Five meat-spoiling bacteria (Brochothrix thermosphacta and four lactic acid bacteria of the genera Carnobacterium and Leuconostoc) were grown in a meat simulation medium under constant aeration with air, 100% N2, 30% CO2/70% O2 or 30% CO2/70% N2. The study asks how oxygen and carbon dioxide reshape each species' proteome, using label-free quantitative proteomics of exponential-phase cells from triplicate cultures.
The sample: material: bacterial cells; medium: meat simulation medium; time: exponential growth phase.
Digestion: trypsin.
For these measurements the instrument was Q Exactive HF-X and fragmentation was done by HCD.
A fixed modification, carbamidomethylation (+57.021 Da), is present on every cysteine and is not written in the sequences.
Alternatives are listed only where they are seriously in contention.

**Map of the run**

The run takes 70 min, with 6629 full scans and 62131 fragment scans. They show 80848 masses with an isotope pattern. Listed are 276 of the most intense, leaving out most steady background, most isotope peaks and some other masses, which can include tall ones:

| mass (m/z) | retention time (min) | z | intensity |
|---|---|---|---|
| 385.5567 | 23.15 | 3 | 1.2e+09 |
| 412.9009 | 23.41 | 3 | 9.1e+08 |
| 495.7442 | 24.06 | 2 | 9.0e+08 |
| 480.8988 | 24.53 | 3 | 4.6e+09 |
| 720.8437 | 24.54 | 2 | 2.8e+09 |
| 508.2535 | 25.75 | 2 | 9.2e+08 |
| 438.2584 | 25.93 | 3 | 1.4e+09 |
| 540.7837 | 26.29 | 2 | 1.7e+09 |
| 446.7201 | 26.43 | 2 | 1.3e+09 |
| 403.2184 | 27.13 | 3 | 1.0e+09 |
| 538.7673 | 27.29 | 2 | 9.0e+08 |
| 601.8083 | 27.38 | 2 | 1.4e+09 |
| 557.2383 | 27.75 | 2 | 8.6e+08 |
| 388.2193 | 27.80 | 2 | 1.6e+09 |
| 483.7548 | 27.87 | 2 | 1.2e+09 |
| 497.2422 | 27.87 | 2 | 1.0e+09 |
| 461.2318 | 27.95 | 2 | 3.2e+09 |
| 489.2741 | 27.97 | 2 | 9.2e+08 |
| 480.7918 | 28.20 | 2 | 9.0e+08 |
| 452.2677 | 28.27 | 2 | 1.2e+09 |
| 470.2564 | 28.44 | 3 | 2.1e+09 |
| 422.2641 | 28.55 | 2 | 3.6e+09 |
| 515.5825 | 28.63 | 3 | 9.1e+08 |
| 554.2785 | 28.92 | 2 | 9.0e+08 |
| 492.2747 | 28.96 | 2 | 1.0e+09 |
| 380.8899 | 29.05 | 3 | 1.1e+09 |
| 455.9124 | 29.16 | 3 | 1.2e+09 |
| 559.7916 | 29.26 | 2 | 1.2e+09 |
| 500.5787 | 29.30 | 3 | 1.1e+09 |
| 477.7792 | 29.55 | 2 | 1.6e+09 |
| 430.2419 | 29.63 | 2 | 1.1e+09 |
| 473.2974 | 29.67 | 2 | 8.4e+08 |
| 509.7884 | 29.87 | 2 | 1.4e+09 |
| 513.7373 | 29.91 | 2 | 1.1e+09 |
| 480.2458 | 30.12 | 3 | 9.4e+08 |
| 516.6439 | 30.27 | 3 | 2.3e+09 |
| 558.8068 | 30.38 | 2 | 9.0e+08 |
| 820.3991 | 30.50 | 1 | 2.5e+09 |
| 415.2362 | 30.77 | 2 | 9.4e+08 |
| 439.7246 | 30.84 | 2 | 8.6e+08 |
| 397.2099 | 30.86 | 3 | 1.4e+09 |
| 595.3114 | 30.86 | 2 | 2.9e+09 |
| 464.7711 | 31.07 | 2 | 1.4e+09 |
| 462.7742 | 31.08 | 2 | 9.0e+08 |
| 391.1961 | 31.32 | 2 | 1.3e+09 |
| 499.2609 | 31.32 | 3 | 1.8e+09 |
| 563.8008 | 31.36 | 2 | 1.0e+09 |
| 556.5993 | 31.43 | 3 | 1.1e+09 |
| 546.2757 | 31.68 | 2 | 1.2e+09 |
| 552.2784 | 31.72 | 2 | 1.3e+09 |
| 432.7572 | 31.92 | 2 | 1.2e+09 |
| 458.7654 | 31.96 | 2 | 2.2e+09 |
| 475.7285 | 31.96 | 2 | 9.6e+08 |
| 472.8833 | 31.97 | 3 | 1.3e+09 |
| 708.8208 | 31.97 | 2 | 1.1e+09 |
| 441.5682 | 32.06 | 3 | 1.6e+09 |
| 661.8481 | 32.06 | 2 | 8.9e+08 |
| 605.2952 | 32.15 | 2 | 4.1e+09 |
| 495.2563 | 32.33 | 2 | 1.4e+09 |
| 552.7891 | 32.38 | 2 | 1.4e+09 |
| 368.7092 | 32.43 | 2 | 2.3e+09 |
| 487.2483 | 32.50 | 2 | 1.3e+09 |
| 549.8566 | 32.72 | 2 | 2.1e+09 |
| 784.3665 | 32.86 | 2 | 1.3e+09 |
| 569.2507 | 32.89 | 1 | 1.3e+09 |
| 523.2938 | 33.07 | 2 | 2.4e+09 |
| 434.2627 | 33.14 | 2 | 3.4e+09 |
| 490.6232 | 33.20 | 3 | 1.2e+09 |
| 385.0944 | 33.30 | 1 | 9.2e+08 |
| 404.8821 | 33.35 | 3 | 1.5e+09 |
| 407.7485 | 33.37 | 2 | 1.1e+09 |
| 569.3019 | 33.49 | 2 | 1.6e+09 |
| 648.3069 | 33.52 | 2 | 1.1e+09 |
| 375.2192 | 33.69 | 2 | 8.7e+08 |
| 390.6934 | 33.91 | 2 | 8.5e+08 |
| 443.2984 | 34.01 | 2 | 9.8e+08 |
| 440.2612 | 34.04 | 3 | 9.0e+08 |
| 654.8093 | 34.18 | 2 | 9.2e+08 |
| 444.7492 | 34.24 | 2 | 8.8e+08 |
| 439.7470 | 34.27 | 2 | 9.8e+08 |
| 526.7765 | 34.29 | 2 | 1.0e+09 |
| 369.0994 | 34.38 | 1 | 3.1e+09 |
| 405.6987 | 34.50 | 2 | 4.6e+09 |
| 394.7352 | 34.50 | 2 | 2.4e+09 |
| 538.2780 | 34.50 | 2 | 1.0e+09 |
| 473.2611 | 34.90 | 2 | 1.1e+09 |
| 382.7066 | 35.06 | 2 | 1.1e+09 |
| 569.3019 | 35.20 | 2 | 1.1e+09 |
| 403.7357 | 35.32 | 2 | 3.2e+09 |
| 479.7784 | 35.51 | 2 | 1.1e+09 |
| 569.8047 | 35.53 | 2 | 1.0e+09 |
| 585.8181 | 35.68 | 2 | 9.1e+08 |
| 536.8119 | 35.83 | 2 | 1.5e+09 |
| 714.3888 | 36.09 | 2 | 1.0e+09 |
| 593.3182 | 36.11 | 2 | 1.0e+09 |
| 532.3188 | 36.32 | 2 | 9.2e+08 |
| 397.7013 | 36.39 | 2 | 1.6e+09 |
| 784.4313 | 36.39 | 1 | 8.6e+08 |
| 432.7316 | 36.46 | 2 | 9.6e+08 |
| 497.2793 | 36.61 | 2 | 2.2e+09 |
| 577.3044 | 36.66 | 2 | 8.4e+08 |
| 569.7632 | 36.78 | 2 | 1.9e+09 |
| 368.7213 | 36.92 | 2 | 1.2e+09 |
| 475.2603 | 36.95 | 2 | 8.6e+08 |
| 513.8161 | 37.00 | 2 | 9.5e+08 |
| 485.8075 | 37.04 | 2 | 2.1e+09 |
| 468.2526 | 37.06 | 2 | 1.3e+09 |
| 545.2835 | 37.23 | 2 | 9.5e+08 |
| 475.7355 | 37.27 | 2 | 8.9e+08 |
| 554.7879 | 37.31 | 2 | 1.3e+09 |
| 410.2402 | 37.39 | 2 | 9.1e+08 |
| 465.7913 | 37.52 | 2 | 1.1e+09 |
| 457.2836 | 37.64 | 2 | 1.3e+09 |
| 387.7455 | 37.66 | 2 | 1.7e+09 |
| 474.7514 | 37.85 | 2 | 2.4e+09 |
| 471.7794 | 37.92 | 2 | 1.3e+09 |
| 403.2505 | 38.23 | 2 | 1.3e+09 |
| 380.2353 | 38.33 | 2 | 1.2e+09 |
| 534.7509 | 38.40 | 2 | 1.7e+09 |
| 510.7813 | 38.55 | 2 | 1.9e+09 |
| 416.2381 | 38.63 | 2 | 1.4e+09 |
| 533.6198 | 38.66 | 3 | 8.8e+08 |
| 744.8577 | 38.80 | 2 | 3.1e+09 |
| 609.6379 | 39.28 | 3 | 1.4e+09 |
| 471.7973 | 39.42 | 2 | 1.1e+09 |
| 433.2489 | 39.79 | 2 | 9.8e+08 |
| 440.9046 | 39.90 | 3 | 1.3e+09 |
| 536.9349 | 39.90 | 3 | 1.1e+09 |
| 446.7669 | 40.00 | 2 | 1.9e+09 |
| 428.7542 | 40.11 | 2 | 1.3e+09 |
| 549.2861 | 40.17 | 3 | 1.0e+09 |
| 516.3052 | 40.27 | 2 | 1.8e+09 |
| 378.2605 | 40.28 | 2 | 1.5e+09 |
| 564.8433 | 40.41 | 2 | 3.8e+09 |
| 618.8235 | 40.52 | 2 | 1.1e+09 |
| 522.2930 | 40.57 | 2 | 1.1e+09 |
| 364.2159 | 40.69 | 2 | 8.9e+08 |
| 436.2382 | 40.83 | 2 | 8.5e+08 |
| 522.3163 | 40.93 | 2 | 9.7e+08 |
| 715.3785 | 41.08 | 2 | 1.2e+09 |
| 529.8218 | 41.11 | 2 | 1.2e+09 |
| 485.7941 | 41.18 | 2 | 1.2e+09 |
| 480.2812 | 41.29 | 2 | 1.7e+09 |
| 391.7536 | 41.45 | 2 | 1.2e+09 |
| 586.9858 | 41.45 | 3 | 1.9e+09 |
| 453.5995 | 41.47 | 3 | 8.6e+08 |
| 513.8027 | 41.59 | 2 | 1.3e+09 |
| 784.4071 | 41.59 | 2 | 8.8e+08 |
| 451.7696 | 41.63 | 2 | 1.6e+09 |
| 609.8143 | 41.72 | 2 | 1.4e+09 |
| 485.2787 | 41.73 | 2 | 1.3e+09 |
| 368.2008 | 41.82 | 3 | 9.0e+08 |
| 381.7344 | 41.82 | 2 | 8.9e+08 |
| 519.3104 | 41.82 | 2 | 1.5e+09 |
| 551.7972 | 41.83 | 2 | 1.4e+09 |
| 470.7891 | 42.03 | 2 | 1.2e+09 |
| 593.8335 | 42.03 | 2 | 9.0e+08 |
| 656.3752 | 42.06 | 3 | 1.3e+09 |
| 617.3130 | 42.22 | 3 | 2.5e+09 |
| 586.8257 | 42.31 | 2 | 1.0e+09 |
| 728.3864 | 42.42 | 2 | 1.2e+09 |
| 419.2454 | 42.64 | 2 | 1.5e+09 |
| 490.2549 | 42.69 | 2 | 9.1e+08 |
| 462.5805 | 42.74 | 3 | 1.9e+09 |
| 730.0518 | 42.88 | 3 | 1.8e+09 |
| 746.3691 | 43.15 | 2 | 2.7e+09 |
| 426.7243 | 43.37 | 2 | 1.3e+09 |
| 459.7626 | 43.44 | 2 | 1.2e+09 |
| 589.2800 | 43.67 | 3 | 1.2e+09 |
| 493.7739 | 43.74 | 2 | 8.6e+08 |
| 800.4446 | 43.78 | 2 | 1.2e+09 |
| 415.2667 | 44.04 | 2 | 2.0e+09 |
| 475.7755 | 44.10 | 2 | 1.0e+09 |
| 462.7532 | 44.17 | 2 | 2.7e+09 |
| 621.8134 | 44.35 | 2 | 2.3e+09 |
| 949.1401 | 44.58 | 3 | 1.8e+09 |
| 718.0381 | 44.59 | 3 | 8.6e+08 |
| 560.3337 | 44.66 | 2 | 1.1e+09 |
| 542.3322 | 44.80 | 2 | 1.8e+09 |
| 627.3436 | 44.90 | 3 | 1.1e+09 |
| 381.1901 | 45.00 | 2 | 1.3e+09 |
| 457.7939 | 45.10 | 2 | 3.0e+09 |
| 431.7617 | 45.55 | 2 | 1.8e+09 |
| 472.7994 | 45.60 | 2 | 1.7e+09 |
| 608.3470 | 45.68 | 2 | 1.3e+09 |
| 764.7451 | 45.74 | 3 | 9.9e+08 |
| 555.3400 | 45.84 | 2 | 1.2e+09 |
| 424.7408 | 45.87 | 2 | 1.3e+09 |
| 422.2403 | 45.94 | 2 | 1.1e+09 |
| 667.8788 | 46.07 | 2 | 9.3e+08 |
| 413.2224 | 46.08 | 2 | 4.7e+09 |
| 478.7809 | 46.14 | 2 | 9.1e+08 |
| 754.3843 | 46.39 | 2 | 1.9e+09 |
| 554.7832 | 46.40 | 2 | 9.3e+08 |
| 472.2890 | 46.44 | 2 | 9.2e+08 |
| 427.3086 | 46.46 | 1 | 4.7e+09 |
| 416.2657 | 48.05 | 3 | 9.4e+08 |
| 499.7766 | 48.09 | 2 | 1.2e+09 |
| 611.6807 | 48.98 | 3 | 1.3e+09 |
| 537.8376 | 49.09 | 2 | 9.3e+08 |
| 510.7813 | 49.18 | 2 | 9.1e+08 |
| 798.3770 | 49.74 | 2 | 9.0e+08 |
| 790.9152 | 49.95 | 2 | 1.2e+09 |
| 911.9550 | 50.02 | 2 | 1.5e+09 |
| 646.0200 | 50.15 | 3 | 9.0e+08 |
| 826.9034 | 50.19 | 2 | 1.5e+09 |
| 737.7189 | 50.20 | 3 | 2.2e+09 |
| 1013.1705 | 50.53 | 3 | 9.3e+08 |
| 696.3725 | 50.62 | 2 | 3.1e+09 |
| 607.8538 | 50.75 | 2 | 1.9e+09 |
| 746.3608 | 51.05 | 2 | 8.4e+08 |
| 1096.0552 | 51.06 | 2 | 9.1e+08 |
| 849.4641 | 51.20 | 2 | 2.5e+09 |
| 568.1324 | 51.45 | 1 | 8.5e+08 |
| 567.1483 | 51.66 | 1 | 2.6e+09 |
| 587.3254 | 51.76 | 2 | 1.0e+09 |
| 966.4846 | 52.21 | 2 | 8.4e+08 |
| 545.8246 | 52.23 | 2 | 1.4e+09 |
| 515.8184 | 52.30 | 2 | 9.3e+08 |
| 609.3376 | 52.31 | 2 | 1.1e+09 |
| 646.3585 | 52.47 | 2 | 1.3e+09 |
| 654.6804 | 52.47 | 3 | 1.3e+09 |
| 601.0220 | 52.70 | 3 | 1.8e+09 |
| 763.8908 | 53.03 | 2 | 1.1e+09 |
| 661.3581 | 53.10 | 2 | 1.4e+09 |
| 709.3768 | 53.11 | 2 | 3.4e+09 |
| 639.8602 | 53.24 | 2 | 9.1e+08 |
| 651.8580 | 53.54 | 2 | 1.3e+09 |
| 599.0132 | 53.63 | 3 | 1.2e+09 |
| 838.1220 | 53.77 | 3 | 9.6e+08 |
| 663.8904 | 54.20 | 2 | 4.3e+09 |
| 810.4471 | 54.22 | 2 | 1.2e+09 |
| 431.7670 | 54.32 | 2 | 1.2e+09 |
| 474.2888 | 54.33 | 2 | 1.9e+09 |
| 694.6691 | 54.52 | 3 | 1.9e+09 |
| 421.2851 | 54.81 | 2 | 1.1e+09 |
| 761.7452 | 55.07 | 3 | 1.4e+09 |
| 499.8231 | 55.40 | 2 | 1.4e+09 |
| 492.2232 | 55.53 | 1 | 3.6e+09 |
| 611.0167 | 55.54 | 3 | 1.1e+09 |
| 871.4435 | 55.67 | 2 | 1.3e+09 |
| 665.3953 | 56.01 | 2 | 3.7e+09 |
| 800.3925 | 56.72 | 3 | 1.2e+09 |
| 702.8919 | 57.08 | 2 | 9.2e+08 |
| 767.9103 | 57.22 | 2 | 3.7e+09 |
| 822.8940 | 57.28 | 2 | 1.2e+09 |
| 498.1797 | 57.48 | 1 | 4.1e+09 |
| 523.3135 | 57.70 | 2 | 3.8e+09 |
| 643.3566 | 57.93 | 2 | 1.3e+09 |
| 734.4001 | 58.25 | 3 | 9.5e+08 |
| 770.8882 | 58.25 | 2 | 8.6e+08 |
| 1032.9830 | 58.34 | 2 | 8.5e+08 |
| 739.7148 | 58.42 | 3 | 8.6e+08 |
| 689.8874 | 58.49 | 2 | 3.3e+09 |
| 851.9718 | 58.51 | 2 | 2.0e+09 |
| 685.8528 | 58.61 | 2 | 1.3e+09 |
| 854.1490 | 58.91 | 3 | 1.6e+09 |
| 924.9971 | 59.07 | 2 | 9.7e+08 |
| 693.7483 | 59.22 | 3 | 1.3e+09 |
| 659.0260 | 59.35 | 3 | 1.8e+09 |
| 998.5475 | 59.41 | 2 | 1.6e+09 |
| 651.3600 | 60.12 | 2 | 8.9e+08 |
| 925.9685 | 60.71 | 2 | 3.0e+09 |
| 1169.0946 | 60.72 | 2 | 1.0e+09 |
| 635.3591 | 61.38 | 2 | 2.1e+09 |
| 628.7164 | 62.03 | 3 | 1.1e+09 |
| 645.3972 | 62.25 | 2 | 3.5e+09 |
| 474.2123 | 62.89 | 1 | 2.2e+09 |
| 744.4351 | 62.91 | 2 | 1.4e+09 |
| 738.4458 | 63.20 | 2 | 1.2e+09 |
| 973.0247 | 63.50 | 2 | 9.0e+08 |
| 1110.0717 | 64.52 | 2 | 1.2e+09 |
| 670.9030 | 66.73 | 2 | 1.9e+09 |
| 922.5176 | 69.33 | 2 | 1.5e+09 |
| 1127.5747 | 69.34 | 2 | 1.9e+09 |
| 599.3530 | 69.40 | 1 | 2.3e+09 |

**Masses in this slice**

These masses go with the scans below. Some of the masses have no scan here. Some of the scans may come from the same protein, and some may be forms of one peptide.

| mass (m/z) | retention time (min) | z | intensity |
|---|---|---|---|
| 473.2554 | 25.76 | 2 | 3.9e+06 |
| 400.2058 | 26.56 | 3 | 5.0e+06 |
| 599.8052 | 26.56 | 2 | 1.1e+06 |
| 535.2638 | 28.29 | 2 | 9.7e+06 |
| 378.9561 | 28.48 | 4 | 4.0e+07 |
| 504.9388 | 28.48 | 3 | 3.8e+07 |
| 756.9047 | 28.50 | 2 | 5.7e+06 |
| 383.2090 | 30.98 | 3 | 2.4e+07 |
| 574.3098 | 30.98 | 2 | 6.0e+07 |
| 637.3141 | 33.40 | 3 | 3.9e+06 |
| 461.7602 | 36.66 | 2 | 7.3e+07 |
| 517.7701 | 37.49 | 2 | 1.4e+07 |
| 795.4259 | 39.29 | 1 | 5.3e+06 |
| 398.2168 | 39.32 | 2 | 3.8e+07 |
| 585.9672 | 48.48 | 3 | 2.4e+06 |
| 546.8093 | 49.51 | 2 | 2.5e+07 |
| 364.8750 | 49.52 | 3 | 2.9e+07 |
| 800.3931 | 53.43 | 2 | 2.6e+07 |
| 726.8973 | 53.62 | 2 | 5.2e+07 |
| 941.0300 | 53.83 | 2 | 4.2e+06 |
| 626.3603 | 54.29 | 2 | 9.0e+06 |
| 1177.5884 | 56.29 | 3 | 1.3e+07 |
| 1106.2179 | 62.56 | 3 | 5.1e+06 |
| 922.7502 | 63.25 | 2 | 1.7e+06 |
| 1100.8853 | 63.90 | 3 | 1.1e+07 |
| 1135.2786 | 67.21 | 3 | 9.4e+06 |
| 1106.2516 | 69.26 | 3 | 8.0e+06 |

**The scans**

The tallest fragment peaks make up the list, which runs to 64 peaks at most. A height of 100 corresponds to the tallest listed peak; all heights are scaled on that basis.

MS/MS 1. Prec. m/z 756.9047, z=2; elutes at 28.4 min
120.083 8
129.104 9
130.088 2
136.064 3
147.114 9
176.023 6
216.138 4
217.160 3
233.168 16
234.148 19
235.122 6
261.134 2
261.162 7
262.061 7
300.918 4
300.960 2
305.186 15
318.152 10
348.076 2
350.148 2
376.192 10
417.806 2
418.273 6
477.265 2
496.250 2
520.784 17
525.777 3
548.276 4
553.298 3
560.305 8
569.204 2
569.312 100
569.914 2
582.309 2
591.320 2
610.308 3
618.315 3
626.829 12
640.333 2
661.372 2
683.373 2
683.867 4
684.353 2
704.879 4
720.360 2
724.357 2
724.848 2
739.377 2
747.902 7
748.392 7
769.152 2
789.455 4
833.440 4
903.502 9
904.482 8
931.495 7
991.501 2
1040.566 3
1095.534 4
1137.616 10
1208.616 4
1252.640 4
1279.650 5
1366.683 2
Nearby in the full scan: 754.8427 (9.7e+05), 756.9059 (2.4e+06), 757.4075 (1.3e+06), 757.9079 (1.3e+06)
Peak assignments: 147.114: y1 | 234.148: y2 | 305.186: y3 | 418.273: y4 | 661.372: y6 | 789.455: y7 | 903.502: y8 | 1040.566: y9 | 520.784: y9++ | 1137.616: y10 | 569.312: y10++ | 1252.640: y11 | 626.829: y11++ | 683.373: y12++ | 261.162: b2 | 376.192: b3 | 610.308: b5 | 724.357: b6 | 1095.534: b9 | 548.276: b9++ | 1208.616: b10 | 1279.650: b11 | 640.333: b11++ | 1366.683: b12 | 129.104: y1-H2O | 130.088: y1-NH3 | 216.138: y2-H2O | 560.305: y10-H2O++ | 618.315: y11-NH3++ | 233.168: a2 | 582.309: a5 | 747.902: parent-H2O++ | 748.392: parent-NH3++ | 235.122: internal-PH | 350.148: internal-DPH | 477.265: internal-PHNK | 120.083: imm(F)
Peptide call: FIDPHNKNEIASK, 99%

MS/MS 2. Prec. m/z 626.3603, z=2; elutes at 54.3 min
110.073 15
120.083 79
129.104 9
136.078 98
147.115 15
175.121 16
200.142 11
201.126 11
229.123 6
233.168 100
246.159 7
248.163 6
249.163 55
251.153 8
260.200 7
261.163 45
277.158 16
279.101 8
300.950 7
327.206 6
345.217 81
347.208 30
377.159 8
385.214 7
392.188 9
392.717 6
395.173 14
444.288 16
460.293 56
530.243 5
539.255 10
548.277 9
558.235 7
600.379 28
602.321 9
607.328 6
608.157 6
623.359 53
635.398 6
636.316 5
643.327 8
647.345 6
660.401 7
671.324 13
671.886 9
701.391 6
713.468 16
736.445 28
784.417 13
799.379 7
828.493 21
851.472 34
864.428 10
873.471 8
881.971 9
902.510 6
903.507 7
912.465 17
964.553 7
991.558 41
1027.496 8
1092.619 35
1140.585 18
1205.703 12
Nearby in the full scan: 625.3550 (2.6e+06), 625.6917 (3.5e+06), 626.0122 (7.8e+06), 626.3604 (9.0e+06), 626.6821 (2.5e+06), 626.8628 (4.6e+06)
Peak assignments: 147.115: y1 | 248.163: y2 | 345.217: y3 | 444.288: y4 | 600.379: y6 | 713.468: y7 | 828.493: y8 | 991.558: y9 | 261.163: b2 | 539.255: b4 | 129.104: y1-H2O | 327.206: y3-H2O | 233.168: a2 | 201.126: internal-DI-CO | 229.123: internal-DI | 279.101: internal-YD | 385.214: internal-DIGV | 392.188: internal-LYD | 120.083: imm(F) | 136.078: imm(Y)
Peptide call: FLYDIGVVPTK, 70% / FLYDLGVVPTK, 30%
Leucine and isoleucine cannot be told apart here.
Probably mixed in: IYEQHLGAIDLYLTAR/3 at m/z 626.01, with 175.121: y1 | 246.159: y2 | 277.158: b2 | 347.208: y3 | 460.293: y4 | 623.359: y5 | 671.324: b5 | 736.445: y6 | 851.472: y7 | 912.465: b8 | 964.553: y8 | 1092.619: y10 | 1140.585: b10 | 1205.703: y11

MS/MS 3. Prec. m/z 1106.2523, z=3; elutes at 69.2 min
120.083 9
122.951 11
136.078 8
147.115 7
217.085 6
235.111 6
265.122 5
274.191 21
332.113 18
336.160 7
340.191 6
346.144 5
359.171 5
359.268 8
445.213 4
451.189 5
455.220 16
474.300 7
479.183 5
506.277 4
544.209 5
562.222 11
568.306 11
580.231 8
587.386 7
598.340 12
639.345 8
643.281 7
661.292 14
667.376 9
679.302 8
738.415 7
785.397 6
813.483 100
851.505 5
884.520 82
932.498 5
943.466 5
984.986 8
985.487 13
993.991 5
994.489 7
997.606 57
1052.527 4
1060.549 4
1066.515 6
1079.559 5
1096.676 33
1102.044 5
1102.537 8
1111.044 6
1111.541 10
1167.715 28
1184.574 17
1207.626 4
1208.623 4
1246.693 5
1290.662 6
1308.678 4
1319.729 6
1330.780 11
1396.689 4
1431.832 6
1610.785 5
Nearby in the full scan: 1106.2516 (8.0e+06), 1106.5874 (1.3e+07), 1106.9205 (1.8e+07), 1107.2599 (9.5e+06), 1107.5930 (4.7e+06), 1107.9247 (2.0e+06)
Peak assignments: 147.115: y1 | 359.268: y3 | 474.300: y4 | 587.386: y5 | 813.483: y7 | 884.520: y8 | 997.606: y9 | 1096.676: y10 | 1167.715: y11 | 1330.780: y12 | 1431.832: y13 | 1319.729: y24++ | 217.085: b2 | 332.113: b3 | 479.183: b4 | 580.231: b5 | 679.302: b6 | 1184.574: b10 | 1610.785: b14 | 943.466: b17++ | 993.991: b18++ | 1111.044: b20++ | 562.222: b5-H2O | 661.292: b6-H2O | 984.986: b18-H2O++ | 1066.515: b19-H2O++ | 1102.044: b20-H2O++ | 1102.537: b20-NH3++ | 451.189: a4 | 235.111: internal-YA | 265.122: internal-TY | 336.160: internal-ATY | 340.191: internal-PEL | 455.220: internal-PELD | 506.277: internal-FTTR | 568.306: internal-PELDL | 667.376: internal-PELDLV | 120.083: imm(F) | 136.078: imm(Y) | 985.487: b18-H2O++ M+1 | 994.489: b18++ M+1 | 1111.541: b20++ M+1
Peptide call: SEDFTVFTTRPDTLFGATYAVLAPELDLVK, 99%

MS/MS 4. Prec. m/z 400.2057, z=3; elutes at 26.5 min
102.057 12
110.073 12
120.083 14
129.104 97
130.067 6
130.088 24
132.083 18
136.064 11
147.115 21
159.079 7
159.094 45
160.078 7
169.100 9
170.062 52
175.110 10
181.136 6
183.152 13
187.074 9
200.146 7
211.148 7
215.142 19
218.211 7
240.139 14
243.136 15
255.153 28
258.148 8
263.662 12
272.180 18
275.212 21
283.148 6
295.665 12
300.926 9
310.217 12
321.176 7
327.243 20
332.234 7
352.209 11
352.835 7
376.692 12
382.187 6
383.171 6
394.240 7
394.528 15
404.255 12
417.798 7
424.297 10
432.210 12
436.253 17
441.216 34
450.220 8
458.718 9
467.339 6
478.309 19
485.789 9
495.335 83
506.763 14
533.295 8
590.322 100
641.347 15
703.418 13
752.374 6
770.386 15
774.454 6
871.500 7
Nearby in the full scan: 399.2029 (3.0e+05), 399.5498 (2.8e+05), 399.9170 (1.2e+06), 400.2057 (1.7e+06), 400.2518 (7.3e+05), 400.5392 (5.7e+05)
Peak assignments: 147.115: y1 | 275.212: y2 | 332.234: y3 | 263.662: y5++ | 641.347: y6 | 321.176: y6++ | 770.386: y7 | 450.220: y8++ | 506.763: y9++ | 129.104: y1-H2O | 130.088: y1-NH3 | 752.374: y7-H2O | 376.692: y7-H2O++ | 441.216: y8-H2O++ | 272.180: a2 | 394.528: parent-NH3+++ | 102.057: imm(E) | 110.073: imm(H) | 159.094: imm(W)
Peptide call: WLEEN(+0.98)GHGKK, 99%

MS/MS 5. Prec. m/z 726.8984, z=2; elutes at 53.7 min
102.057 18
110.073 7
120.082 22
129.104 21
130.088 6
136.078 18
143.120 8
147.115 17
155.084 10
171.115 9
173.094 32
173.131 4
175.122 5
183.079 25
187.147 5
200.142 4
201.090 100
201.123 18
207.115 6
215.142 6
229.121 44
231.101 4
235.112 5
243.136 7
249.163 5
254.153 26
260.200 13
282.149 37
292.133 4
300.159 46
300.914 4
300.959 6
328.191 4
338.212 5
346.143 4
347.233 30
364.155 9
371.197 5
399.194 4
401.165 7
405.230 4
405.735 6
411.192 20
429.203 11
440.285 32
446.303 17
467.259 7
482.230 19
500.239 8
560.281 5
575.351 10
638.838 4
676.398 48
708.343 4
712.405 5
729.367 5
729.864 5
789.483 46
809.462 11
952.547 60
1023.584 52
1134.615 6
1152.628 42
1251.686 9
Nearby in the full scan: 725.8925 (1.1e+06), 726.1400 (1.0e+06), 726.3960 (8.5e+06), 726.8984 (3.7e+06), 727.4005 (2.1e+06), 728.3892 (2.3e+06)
Peak assignments: 147.115: y1 | 260.200: y2 | 347.233: y3 | 446.303: y4 | 575.351: y5 | 676.398: y6 | 789.483: y7 | 952.547: y8 | 1023.584: y9 | 1152.628: y10 | 201.090: b2 | 300.159: b3 | 429.203: b4 | 500.239: b5 | 129.104: y1-H2O | 130.088: y1-NH3 | 1134.615: y10-H2O | 183.079: b2-H2O | 282.149: b3-H2O | 411.192: b4-H2O | 482.230: b5-H2O | 102.057: a1 | 173.094: a2 | 143.120: internal-AV-CO | 171.115: internal-AV | 187.147: internal-IT-CO | 207.115: internal-AY-CO | 215.142: internal-IT | 229.121: internal-VE | 231.101: internal-TE | 235.112: internal-AY | 346.143: internal-EAY-H2O | 364.155: internal-EAY | 371.197: internal-AVEA | 136.078: imm(Y)
Peptide call: EAVEAYITEVSLK via the M+1 peak, 99%

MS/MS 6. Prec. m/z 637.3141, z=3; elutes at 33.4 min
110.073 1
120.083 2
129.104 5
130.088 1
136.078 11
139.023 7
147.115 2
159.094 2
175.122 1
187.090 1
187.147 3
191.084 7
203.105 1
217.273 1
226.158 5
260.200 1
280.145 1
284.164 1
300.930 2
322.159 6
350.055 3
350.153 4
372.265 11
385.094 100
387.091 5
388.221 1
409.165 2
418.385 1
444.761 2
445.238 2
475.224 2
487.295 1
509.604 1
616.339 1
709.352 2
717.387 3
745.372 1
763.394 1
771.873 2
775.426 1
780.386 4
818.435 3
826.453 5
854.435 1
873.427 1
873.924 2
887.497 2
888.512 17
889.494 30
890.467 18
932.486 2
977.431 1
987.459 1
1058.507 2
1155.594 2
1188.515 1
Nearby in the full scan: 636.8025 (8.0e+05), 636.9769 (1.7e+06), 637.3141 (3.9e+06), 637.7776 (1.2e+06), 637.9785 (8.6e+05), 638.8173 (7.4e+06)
Peak assignments: 147.115: y1 | 372.265: y3 | 487.295: y4 | 616.339: y5 | 717.387: y6 | 818.435: y7 | 932.486: y8 | 709.352: y12++ | 780.386: y14++ | 873.427: y15++ | 350.153: b2 | 977.431: b8 | 129.104: y1-H2O | 130.088: y1-NH3 | 771.873: y14-NH3++ | 322.159: a2 | 280.145: internal-AAH | 110.073: imm(H) | 120.083: imm(F) | 136.078: imm(Y) | 159.094: imm(W) | 873.924: y15++ M+1
Peptide call: YWAAHNSFNTTEDPKK via the M+1 peak, 99%

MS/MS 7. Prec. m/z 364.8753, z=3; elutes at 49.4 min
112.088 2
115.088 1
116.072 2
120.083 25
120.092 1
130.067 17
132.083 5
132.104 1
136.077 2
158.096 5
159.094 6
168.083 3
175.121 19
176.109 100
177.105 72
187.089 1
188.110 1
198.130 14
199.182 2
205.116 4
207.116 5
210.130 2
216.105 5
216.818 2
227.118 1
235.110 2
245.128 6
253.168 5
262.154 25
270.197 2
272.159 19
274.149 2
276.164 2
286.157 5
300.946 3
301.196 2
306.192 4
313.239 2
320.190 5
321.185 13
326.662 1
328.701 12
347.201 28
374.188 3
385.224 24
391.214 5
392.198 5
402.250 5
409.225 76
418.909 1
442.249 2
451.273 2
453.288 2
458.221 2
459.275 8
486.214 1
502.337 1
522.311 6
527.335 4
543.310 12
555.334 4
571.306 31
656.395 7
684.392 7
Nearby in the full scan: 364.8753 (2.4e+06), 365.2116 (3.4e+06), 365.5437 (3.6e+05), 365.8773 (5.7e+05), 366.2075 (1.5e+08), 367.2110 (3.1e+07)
Peak assignments: 175.121: y1 | 262.154: y2 | 409.225: y3 | 205.116: y3++ | 522.311: y4 | 270.197: b2 | 385.224: b3 | 571.306: b4 | 286.157: b4++ | 684.392: b5 | 158.096: y1-NH3 | 245.128: y2-NH3 | 391.214: y3-H2O | 392.198: y3-NH3 | 253.168: b2-NH3 | 543.310: a4 | 656.395: a5 | 458.221: internal-RDW | 112.088: imm(R-NH3) | 120.083: imm(F) | 159.094: imm(W)
Peptide call: LRDWLFSR, 70% / LRDWIFSR, 30%
Leucine and isoleucine cannot be told apart here.

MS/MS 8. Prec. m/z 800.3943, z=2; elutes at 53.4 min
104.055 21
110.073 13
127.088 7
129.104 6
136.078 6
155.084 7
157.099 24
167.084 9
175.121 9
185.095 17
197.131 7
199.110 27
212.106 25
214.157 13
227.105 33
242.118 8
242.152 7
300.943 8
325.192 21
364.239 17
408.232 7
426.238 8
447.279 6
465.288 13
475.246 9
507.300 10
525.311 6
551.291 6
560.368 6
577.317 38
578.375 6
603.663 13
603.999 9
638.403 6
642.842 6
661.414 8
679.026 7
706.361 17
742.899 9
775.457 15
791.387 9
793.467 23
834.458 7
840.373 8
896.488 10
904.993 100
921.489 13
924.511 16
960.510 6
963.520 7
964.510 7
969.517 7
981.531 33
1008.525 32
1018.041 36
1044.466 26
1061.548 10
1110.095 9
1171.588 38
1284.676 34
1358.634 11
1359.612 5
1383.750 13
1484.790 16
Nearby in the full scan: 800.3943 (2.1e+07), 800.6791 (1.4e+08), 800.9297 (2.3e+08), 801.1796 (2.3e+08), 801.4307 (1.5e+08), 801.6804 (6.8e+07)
Peak assignments: 175.121: y1 | 475.246: y3 | 840.373: y6 | 1044.466: y8 | 1358.634: y11 | 242.152: b2 | 214.157: a2 | 791.387: parent-H2O++ | 136.078: imm(Y)
Peptide call: QINSLGFSYDWNR, 90%
Probably mixed in: ILHTLTNMGPSPEPNLTVLYSSKEPTGFR/4 at m/z 800.68, with 364.239: b3 | 465.288: b4 | 577.317: y5 | 578.375: b5 | 706.361: y6 | 793.467: b7 | 834.458: y7 | 921.489: y8 | 924.511: b8 | 981.531: b9 | 1008.525: y9 | 1171.588: y10 | 1284.676: y11 | 1383.750: y12 | 1484.790: y13

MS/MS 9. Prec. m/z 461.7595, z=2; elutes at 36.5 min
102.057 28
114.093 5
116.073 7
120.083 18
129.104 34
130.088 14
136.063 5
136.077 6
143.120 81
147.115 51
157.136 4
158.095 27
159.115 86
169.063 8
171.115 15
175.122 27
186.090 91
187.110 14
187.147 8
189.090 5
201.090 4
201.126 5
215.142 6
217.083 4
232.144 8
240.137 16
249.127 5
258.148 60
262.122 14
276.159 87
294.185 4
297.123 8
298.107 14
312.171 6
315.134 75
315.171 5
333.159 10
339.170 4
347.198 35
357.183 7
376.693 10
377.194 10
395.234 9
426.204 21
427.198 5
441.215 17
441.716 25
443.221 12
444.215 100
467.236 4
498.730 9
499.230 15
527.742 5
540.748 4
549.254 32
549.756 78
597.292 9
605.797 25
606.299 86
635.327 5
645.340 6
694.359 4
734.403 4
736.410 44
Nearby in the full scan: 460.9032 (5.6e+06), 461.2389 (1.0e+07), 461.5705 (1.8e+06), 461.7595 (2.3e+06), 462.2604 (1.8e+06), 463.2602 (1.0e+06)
Peak assignments: 147.115: y1 | 294.185: y2 | 395.234: y3 | 736.410: y7 | 187.110: b2 | 315.171: b4 | 129.104: y1-H2O | 130.088: y1-NH3 | 159.115: a2 | 120.083: imm(F)
Peptide call: SVGANVTFK, 99%

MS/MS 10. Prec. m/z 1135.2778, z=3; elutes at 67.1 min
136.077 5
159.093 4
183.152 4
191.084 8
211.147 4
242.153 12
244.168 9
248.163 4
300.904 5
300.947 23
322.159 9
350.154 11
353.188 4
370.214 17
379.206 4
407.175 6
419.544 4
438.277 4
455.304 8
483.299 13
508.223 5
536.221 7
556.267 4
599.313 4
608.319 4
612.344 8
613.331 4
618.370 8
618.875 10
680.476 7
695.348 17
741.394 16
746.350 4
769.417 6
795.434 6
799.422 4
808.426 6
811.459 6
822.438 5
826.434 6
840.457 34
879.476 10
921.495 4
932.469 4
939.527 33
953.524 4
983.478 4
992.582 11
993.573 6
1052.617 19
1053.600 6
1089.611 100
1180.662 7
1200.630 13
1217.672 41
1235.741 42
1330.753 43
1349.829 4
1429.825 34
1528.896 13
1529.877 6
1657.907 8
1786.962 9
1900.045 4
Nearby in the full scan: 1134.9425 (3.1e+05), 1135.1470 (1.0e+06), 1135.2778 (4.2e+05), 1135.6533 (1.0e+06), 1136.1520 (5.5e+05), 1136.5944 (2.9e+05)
Peak assignments: 244.168: y2 | 680.476: y6 | 1235.741: y11 | 618.370: y11++ | 350.154: b2 | 407.175: b3 | 536.221: b4 | 746.350: b6 | 939.527: y18-NH3++ | 322.159: a2 | 508.223: a4 | 556.267: internal-PESEL | 136.077: imm(Y) | 159.093: imm(W) | 618.875: y11++ M+1
Peptide call: YWGEPIPVIHWEDGTTTALPESELPLLLPK via the M+2 peak, 90%

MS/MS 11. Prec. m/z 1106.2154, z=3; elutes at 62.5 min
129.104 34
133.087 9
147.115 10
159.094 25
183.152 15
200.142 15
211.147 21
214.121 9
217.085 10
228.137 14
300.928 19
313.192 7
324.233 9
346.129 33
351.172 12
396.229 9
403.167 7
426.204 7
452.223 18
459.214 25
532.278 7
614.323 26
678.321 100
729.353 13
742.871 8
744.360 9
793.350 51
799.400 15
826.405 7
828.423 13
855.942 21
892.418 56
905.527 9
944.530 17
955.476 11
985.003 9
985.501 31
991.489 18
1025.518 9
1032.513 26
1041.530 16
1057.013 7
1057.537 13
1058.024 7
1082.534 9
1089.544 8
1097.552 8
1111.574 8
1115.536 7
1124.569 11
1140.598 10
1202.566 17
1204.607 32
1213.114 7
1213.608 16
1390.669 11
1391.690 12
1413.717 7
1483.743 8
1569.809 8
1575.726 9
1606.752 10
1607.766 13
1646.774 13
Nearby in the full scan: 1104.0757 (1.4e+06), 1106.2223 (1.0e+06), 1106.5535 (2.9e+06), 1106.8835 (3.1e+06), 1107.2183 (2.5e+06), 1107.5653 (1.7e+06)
Peak assignments: 147.115: y1 | 351.172: y3 | 452.223: y4 | 678.321: y6 | 793.350: y7 | 892.418: y8 | 991.489: y9 | 1204.607: y11 | 1606.752: y14 | 217.085: b2 | 346.129: b3 | 459.214: b4 | 828.423: b8 | 1115.536: b11 | 1202.566: b12 | 1483.743: b15 | 799.400: b16++ | 855.942: b17++ | 1057.013: b20++ | 1213.114: b23++ | 129.104: y1-H2O | 614.323: y6-CH4SO | 729.353: y7-CH4SO | 1041.530: y10-CH4SO | 1140.598: y11-CH4SO | 1097.552: b21-H2O++ | 183.152: internal-PL-CO | 200.142: internal-NI-CO | 211.147: internal-PL | 214.121: internal-VN | 228.137: internal-NI | 313.192: internal-KPS | 396.229: internal-PLAN | 403.167: internal-SEW | 159.094: imm(W) | 1213.608: b23++ M+1 | 1607.766: y14 M+1
Peptide call: TN(+0.98)EIKPSGTGESPLANISEWVNVVDPETGM(+15.99)K, 95%

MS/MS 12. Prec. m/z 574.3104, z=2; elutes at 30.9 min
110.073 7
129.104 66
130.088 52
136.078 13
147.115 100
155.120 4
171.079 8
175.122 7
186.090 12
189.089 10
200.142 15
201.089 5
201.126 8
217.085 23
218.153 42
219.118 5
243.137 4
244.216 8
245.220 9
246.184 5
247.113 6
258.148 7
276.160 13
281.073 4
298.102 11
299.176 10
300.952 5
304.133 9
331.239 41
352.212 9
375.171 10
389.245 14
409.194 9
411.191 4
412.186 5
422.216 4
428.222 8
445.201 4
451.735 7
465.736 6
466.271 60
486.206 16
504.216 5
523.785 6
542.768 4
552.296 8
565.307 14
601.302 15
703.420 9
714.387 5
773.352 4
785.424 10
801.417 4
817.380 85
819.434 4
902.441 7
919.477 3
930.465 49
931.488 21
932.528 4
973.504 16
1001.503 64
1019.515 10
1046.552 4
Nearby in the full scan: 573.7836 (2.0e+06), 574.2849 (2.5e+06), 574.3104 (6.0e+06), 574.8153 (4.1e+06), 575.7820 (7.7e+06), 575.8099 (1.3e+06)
Peak assignments: 147.115: y1 | 218.153: y2 | 331.239: y3 | 703.420: y6 | 352.212: y6++ | 466.271: y8++ | 523.785: y9++ | 217.085: b2 | 445.201: b4 | 601.302: b5 | 817.380: b7 | 409.194: b7++ | 930.465: b8 | 465.736: b8++ | 1001.503: b9 | 129.104: y1-H2O | 130.088: y1-NH3 | 200.142: y2-H2O | 201.126: y2-NH3 | 801.417: y7-NH3 | 189.089: a2 | 973.504: a9 | 565.307: parent-H2O++
Peptide call: TDLDRTDLAK, 99%

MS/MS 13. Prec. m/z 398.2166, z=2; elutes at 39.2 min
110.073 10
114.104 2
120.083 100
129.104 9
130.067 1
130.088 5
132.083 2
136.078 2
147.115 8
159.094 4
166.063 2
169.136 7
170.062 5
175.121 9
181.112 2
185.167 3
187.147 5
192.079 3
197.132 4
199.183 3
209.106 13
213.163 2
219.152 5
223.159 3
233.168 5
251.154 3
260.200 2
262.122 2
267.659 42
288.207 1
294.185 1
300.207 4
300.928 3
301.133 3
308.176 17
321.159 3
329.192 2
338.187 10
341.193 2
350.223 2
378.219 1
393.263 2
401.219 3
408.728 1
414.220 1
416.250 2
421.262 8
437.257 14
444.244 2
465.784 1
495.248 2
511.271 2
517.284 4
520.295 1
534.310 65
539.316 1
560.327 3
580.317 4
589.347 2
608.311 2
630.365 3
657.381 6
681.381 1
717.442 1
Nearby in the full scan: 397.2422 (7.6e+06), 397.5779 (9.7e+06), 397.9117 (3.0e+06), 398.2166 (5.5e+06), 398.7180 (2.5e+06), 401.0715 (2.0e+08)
Peak assignments: 175.121: y1 | 338.187: y2 | 437.257: y3 | 534.310: y4 | 267.659: y4++ | 681.381: y5 | 341.193: y5++ | 262.122: b3 | 321.159: y2-NH3 | 517.284: y4-NH3 | 169.136: internal-PV-CO | 197.132: internal-PV | 120.083: imm(F) | 136.078: imm(Y)
Peptide call: GGFPVYR, 99%

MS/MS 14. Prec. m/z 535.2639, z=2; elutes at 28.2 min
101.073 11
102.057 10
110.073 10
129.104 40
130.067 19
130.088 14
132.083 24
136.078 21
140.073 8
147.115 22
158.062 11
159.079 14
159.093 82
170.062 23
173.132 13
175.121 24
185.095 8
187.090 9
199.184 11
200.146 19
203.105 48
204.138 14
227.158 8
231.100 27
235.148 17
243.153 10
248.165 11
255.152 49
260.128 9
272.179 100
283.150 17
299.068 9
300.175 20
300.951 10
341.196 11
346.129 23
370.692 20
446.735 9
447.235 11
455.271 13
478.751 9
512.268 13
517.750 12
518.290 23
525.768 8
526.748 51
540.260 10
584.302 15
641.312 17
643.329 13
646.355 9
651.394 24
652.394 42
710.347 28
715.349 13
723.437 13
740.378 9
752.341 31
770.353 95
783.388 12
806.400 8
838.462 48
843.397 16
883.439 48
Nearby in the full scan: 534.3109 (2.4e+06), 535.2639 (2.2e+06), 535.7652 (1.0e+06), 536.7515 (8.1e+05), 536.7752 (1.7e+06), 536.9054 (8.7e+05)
Compared with scan 4, this peptide measures about 129.08 Da lighter. The peaks in common include that scan's y1. Moved by the same mass: that scan's y6 to 512.268 (y5 here), y7 to 641.312 (y6 here).
Peak assignments: 147.115: y1 | 204.138: y2 | 341.196: y3 | 512.268: y5 | 641.312: y6 | 770.353: y7 | 883.439: y8 | 300.175: b2 | 129.104: y1-H2O | 130.088: y1-NH3 | 752.341: y7-H2O | 540.260: b4-H2O | 272.179: a2 | 526.748: parent-NH3++ | 102.057: imm(E) | 110.073: imm(H) | 159.093: imm(W)
Peptide call: WLEENGHGK, 99%

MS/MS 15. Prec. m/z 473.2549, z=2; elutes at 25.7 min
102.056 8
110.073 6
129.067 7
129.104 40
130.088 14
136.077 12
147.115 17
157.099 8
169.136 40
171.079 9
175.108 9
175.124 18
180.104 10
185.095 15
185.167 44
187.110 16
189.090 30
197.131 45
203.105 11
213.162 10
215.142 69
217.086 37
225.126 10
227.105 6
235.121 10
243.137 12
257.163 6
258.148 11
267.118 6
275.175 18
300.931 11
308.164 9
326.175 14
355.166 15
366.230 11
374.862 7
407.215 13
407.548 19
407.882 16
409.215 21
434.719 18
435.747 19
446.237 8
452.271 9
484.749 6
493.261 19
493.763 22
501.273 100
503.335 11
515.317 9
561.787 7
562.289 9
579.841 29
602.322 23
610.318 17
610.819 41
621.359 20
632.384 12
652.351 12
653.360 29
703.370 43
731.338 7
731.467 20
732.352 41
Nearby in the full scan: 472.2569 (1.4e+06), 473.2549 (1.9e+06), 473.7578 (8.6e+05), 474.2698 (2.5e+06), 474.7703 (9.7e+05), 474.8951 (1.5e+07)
Peak assignments: 147.115: y1 | 275.175: y2 | 501.273: y4 | 602.322: y5 | 703.370: y6 | 243.137: b2 | 129.104: y1-H2O | 130.088: y1-NH3 | 257.163: y2-H2O | 258.148: y2-NH3 | 225.126: b2-H2O | 326.175: b3-H2O | 102.056: a1 | 215.142: a2 | 355.166: internal-PEQ
Peptide call: EITTPEQK, 99%

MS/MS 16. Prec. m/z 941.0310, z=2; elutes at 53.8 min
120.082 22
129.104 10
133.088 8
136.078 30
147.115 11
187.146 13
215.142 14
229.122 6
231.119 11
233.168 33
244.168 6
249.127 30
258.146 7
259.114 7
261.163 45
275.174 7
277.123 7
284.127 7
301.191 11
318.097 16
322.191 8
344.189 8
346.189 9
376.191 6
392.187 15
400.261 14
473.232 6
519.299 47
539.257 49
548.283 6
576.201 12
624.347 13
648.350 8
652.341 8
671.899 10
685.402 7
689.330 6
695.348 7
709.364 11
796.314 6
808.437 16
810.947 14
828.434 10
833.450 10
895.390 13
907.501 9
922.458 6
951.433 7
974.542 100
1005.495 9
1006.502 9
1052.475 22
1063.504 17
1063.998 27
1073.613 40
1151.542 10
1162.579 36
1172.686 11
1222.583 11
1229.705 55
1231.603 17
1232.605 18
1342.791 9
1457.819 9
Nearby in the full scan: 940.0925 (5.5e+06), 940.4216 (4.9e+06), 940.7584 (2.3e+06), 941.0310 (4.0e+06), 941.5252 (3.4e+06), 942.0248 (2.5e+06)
Peak assignments: 147.115: y1 | 275.174: y2 | 519.299: y4 | 648.350: y5 | 974.542: y8 | 1073.613: y9 | 1172.686: y10 | 1229.705: y11 | 1342.791: y12 | 671.899: y12++ | 1457.819: y13 | 810.947: y14++ | 261.163: b2 | 539.257: b4 | 652.341: b5 | 709.364: b6 | 808.437: b7 | 907.501: b8 | 129.104: y1-H2O | 258.146: y2-NH3 | 233.168: a2 | 624.347: a5 | 229.122: internal-DI | 392.187: internal-LYD | 120.082: imm(F) | 136.078: imm(Y)
Peptide call: FLYDIGVVPTKEPFQK, 65% / FLYDLGVVPTKEPFQK, 25%
Leucine and isoleucine cannot be told apart here.
Probably mixed in: TLEEGQAVTFDVEDGNR/2 at m/z 940.45, with 215.142: b2 | 344.189: b3 | 346.189: y3 | 473.232: b4 | 689.330: y6 | 951.433: y8 | 1052.475: y9 | 1151.542: y10 | 1222.583: y11

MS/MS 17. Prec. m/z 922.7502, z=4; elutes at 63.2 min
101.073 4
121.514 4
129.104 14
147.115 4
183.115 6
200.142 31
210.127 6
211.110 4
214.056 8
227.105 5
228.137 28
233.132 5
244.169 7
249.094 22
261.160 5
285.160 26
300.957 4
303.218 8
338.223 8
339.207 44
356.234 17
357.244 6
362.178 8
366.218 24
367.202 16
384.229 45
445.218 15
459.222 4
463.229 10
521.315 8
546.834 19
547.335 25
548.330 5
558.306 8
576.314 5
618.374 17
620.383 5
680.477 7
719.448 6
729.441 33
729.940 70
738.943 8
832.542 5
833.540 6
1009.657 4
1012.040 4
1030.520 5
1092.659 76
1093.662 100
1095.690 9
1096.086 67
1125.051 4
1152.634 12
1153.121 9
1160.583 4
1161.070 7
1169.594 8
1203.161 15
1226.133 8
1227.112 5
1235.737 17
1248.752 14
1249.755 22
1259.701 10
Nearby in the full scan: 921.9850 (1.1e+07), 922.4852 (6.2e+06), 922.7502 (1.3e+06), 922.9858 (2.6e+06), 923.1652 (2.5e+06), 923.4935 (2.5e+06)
Peak assignments: 147.115: y1 | 244.169: y2 | 680.477: y6 | 1235.737: y11 | 618.374: y11++ | 459.222: b7++ | 1030.520: b8 | 1226.133: b21++ | 129.104: y1-H2O | 1125.051: b19-H2O++ | 1160.583: b20-H2O++ | 1161.070: b20-NH3++ | 101.073: a1
Peptide call: QRYWGEPIPVIHWEDGTTTALPESELPLLLPK via the M+2 peak, 60%

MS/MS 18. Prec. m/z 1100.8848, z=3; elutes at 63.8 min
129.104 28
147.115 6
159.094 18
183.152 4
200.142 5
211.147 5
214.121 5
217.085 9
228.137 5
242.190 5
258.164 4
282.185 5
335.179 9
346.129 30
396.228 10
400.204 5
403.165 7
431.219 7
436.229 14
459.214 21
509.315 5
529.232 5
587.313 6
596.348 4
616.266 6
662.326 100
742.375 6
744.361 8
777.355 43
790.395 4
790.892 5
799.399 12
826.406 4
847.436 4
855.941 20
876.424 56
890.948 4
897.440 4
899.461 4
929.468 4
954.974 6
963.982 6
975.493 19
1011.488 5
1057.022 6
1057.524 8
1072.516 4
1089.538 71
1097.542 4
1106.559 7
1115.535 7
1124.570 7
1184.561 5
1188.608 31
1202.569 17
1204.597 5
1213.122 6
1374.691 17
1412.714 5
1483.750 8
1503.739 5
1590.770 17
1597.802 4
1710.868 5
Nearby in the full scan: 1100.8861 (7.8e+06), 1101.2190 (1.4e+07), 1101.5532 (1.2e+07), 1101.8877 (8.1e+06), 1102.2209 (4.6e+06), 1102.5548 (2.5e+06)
Against scan 11, this peptide measures about 15.99 Da lighter. Shared peaks include scan 11's b11, b12, b15, b16++, b17++, b20++, b23++ and y1. Shifted by that mass: scan 11's y3 to 335.179, y4 to 436.229, y6 to 662.326, y7 to 777.355, y8 to 876.424.
Peak assignments: 147.115: y1 | 335.179: y3 | 436.229: y4 | 662.326: y6 | 777.355: y7 | 876.424: y8 | 975.493: y9 | 1089.538: y10 | 1188.608: y11 | 1374.691: y12 | 1503.739: y13 | 1590.770: y14 | 217.085: b2 | 346.129: b3 | 459.214: b4 | 587.313: b5 | 929.468: b9 | 1115.535: b11 | 1202.569: b12 | 1412.714: b14 | 1483.750: b15 | 742.375: b15++ | 1597.802: b16 | 799.399: b16++ | 1710.868: b17 | 855.941: b17++ | 899.461: b18++ | 963.982: b19++ | 1057.022: b20++ | 1106.559: b21++ | 1213.122: b23++ | 129.104: y1-H2O | 1072.516: y10-NH3 | 1184.561: b12-H2O | 790.395: b16-H2O++ | 790.892: b16-NH3++ | 847.436: b17-NH3++ | 890.948: b18-NH3++ | 954.974: b19-H2O++ | 1097.542: b21-H2O++ | 1204.597: b23-NH3++ | 431.219: a4 | 183.152: internal-PL-CO | 200.142: internal-NI-CO | 211.147: internal-PL | 214.121: internal-VN | 228.137: internal-NI | 242.190: internal-IK | 282.185: internal-PLA | 396.228: internal-PLAN | 400.204: internal-WVN | 403.165: internal-SEW | 509.315: internal-PLANI | 529.232: internal-PSGTGE | 596.348: internal-PLANIS | 159.094: imm(W) | 1057.524: b20++ M+1
Peptide call: TN(+0.98)EIKPSGTGESPLANISEWVNVVDPETGMK, 98%

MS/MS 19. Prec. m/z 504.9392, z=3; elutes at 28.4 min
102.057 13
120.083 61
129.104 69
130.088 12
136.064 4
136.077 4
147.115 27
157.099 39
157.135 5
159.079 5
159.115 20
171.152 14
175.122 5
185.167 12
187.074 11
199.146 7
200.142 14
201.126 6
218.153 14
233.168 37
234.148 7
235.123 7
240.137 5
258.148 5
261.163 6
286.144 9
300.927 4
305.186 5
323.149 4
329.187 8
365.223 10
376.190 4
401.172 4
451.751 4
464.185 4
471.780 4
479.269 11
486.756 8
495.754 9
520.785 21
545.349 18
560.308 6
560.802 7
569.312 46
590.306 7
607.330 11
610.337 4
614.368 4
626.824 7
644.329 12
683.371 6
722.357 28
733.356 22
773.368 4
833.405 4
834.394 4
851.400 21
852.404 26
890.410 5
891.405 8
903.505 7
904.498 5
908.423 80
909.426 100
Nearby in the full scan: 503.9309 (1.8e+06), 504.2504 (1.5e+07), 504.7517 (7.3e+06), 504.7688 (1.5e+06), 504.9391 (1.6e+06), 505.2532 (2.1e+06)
Same neutral mass as scan 1, at another charge and at about the same time. The peaks in common include that scan's y1, y2, y3, y8, y9++, y10++, y11++ and y12++.
Peak assignments: 147.115: y1 | 234.148: y2 | 305.186: y3 | 903.505: y8 | 520.785: y9++ | 569.312: y10++ | 626.824: y11++ | 683.371: y12++ | 261.163: b2 | 376.190: b3 | 129.104: y1-H2O | 130.088: y1-NH3 | 201.126: y4-NH3++ | 644.329: y6-NH3 | 560.308: y10-H2O++ | 560.802: y10-NH3++ | 233.168: a2 | 102.057: imm(E) | 120.083: imm(F)
Peptide call: FIDPHNKNEIASK, 99%

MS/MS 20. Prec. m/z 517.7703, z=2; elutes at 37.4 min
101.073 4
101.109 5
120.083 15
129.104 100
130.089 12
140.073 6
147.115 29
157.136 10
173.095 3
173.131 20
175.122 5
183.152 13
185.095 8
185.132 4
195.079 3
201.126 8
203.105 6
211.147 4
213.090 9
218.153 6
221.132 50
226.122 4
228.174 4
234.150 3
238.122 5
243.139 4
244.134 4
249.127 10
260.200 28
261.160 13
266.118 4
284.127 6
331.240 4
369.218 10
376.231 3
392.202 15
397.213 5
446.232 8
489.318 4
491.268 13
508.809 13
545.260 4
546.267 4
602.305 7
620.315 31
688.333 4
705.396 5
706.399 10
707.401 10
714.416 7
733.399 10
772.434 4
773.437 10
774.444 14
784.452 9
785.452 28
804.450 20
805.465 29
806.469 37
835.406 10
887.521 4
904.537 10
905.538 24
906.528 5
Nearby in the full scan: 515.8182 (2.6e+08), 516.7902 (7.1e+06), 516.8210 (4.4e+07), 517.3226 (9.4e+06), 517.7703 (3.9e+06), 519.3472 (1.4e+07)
Peak assignments: 147.115: y1 | 261.160: y2 | 392.202: y3 | 491.268: y4 | 620.315: y5 | 733.399: y6 | 129.104: y1-H2O | 130.089: y1-NH3 | 244.134: y2-NH3 | 602.305: y5-H2O | 213.090: b2-H2O | 284.127: b3-H2O | 397.213: b4-H2O | 203.105: a2 | 101.109: imm(K)
Peptide call: ETAIEVMNK, 99%

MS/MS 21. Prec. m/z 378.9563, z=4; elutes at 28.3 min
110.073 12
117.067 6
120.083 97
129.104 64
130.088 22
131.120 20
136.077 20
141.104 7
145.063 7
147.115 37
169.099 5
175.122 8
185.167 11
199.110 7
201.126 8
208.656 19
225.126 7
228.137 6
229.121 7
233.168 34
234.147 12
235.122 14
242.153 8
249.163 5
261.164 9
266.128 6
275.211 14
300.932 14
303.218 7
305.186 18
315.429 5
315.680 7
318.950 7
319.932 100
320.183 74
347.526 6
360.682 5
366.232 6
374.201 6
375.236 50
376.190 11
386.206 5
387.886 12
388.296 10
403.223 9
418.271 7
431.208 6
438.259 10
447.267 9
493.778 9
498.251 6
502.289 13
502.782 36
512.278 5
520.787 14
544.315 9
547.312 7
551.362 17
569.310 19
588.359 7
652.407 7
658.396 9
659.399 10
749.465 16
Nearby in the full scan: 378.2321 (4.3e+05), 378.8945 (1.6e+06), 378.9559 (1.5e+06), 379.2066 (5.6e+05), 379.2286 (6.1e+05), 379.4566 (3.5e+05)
Same neutral mass as scan 19, at another charge and at about the same time. The peaks in common include scan 19's b2, b3, y1, y2, y3, y9++ and y10++.
Peak assignments: 147.115: y1 | 234.147: y2 | 305.186: y3 | 418.271: y4 | 547.312: y5 | 520.787: y9++ | 347.526: y9+++ | 569.310: y10++ | 261.164: b2 | 376.190: b3 | 129.104: y1-H2O | 130.088: y1-NH3 | 201.126: y4-NH3++ | 512.278: y9-NH3++ | 233.168: a2 | 110.073: imm(H) | 120.083: imm(F)
Peptide call: FIDPHNKNEIASK, 99%
Probably mixed in: LQGSPTYLKK/3 at m/z 378.89, with 242.153: b2 | 275.211: y2 | 386.206: b4 | 388.296: y3 | 551.362: y4 | 652.407: y5 | 749.465: y6

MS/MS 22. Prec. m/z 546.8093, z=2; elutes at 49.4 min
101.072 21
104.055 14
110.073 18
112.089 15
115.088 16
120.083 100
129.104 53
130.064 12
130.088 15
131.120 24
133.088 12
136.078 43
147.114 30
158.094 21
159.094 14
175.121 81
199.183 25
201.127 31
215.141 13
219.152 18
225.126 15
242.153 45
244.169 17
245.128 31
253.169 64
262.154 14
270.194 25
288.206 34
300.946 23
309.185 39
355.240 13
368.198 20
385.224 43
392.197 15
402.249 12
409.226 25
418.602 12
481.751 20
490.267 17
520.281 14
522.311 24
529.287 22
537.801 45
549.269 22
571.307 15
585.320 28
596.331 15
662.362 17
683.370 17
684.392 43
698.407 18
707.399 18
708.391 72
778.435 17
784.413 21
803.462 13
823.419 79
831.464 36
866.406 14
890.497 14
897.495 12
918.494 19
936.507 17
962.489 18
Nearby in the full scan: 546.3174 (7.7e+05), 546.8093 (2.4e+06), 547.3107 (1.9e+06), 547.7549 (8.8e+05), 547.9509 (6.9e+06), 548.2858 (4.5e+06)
Peak assignments: 175.121: y1 | 262.154: y2 | 409.226: y3 | 522.311: y4 | 708.391: y5 | 823.419: y6 | 490.267: y7++ | 270.194: b2 | 385.224: b3 | 571.307: b4 | 684.392: b5 | 831.464: b6 | 918.494: b7 | 158.094: y1-NH3 | 245.128: y2-NH3 | 392.197: y3-NH3 | 962.489: y7-NH3 | 481.751: y7-NH3++ | 253.169: b2-NH3 | 368.198: b3-NH3 | 803.462: a6 | 890.497: a7 | 537.801: parent-H2O++ | 112.089: imm(R-NH3) | 120.083: imm(F) | 159.094: imm(W)
Peptide call: LRDWLFSR, 70% / LRDWIFSR, 30%
Leucine and isoleucine cannot be told apart here.

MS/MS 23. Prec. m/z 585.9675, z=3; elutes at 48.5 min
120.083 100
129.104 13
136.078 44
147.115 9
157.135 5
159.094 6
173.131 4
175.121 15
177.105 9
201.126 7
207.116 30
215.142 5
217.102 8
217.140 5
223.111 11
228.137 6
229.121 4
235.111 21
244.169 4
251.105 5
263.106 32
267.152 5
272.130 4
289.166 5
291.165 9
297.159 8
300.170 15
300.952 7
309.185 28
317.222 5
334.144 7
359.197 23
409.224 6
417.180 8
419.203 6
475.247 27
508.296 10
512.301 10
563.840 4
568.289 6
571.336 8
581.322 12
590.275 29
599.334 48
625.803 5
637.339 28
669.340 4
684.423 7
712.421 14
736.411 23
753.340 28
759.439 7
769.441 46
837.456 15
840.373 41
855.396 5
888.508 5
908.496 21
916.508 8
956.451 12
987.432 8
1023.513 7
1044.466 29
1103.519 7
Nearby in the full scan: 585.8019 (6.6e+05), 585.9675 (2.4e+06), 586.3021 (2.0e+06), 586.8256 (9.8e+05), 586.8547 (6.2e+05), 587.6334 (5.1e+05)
Relative to scan 8, this peptide measures about 156.11 Da heavier. Shared peaks include scan 8's y1, y3, y6 and y8.
Peak assignments: 175.121: y1 | 289.166: y2 | 475.247: y3 | 590.275: y4 | 753.340: y5 | 840.373: y6 | 1044.466: y8 | 512.301: b4 | 599.334: b5 | 300.170: b5++ | 712.421: b6 | 769.441: b7 | 916.508: b8 | 581.322: b5-H2O | 291.165: b5-H2O++ | 571.336: a5 | 684.423: a6 | 173.131: internal-SL-CO | 201.126: internal-SL | 207.116: internal-FS-CO | 217.102: internal-FS-H2O | 223.111: internal-SY-CO | 228.137: internal-IN | 235.111: internal-FS | 251.105: internal-SY | 120.083: imm(F) | 136.078: imm(Y) | 159.094: imm(W)
Peptide call: RQINSLGFSYDWNR, 99%
Probably mixed in: FDATVEVAYR/2 at m/z 585.80, with 263.106: b2 | 334.144: b3 | 409.224: y3 | 508.296: y4 | 637.339: y5 | 736.411: y6 | 837.456: y7 | 908.496: y8

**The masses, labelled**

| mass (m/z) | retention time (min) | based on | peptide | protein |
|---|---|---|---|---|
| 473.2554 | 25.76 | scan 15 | EITTPEQK | leuS |
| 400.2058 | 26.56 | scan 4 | WLEEN(+0.98)GHGKK | leuS |
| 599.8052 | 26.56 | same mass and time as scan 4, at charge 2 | WLEEN(+0.98)GHGKK | leuS |
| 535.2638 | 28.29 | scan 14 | WLEENGHGK | leuS |
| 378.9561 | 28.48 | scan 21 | FIDPHNKNEIASK | leuS |
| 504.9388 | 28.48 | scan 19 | FIDPHNKNEIASK | leuS |
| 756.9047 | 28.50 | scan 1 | FIDPHNKNEIASK | leuS |
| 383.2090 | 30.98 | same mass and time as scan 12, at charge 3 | TDLDRTDLAK | leuS |
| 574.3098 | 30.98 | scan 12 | TDLDRTDLAK | leuS |
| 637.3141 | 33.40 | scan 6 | YWAAHNSFNTTEDPKK via the M+1 peak | leuS |
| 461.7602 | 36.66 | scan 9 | SVGANVTFK | leuS |
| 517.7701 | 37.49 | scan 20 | ETAIEVMNK | leuS |
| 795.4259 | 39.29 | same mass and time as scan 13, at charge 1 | GGFPVYR | leuS |
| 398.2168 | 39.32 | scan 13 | GGFPVYR | leuS |
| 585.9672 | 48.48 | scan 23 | RQINSLGFSYDWNR | leuS |
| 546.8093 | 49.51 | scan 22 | LRDWLFSR (I or L uncertain) | leuS |
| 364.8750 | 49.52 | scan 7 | LRDWLFSR (I or L uncertain) | leuS |
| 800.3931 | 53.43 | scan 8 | QINSLGFSYDWNR | leuS |
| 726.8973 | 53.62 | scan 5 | EAVEAYITEVSLK via the M+1 peak | leuS |
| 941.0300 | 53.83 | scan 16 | FLYDIGVVPTKEPFQK (I or L uncertain) | leuS |
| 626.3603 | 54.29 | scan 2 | FLYDIGVVPTK (I or L uncertain) | leuS |
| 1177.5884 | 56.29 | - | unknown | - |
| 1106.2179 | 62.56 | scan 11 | TN(+0.98)EIKPSGTGESPLANISEWVNVVDPETGM(+15.99)K | leuS |
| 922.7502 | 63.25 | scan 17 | QRYWGEPIPVIHWEDGTTTALPESELPLLLPK via the M+2 peak (uncertain) | leuS, if the peptide is right |
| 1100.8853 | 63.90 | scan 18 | TN(+0.98)EIKPSGTGESPLANISEWVNVVDPETGMK | leuS |
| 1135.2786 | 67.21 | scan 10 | YWGEPIPVIHWEDGTTTALPESELPLLLPK via the M+2 peak | leuS |
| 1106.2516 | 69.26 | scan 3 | SEDFTVFTTRPDTLFGATYAVLAPELDLVK | leuS |

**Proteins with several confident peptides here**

- Scans 1, 2, 3, 4, 5, 6, 7, 8, 9, 10, 11, 12, 13, 14, 15, 16, 18, 19, 20, 21, 22 and 23: 18 peptides of Leucine--tRNA ligase (leuS, A0AAW9K734). These scans cover residues 15-30, 109-122, 178-184, 225-233, 238-298, 388-406, 412-419, 422-482, 503-515 and 547-562 of its 804 residues. Scan 17 may belong here too.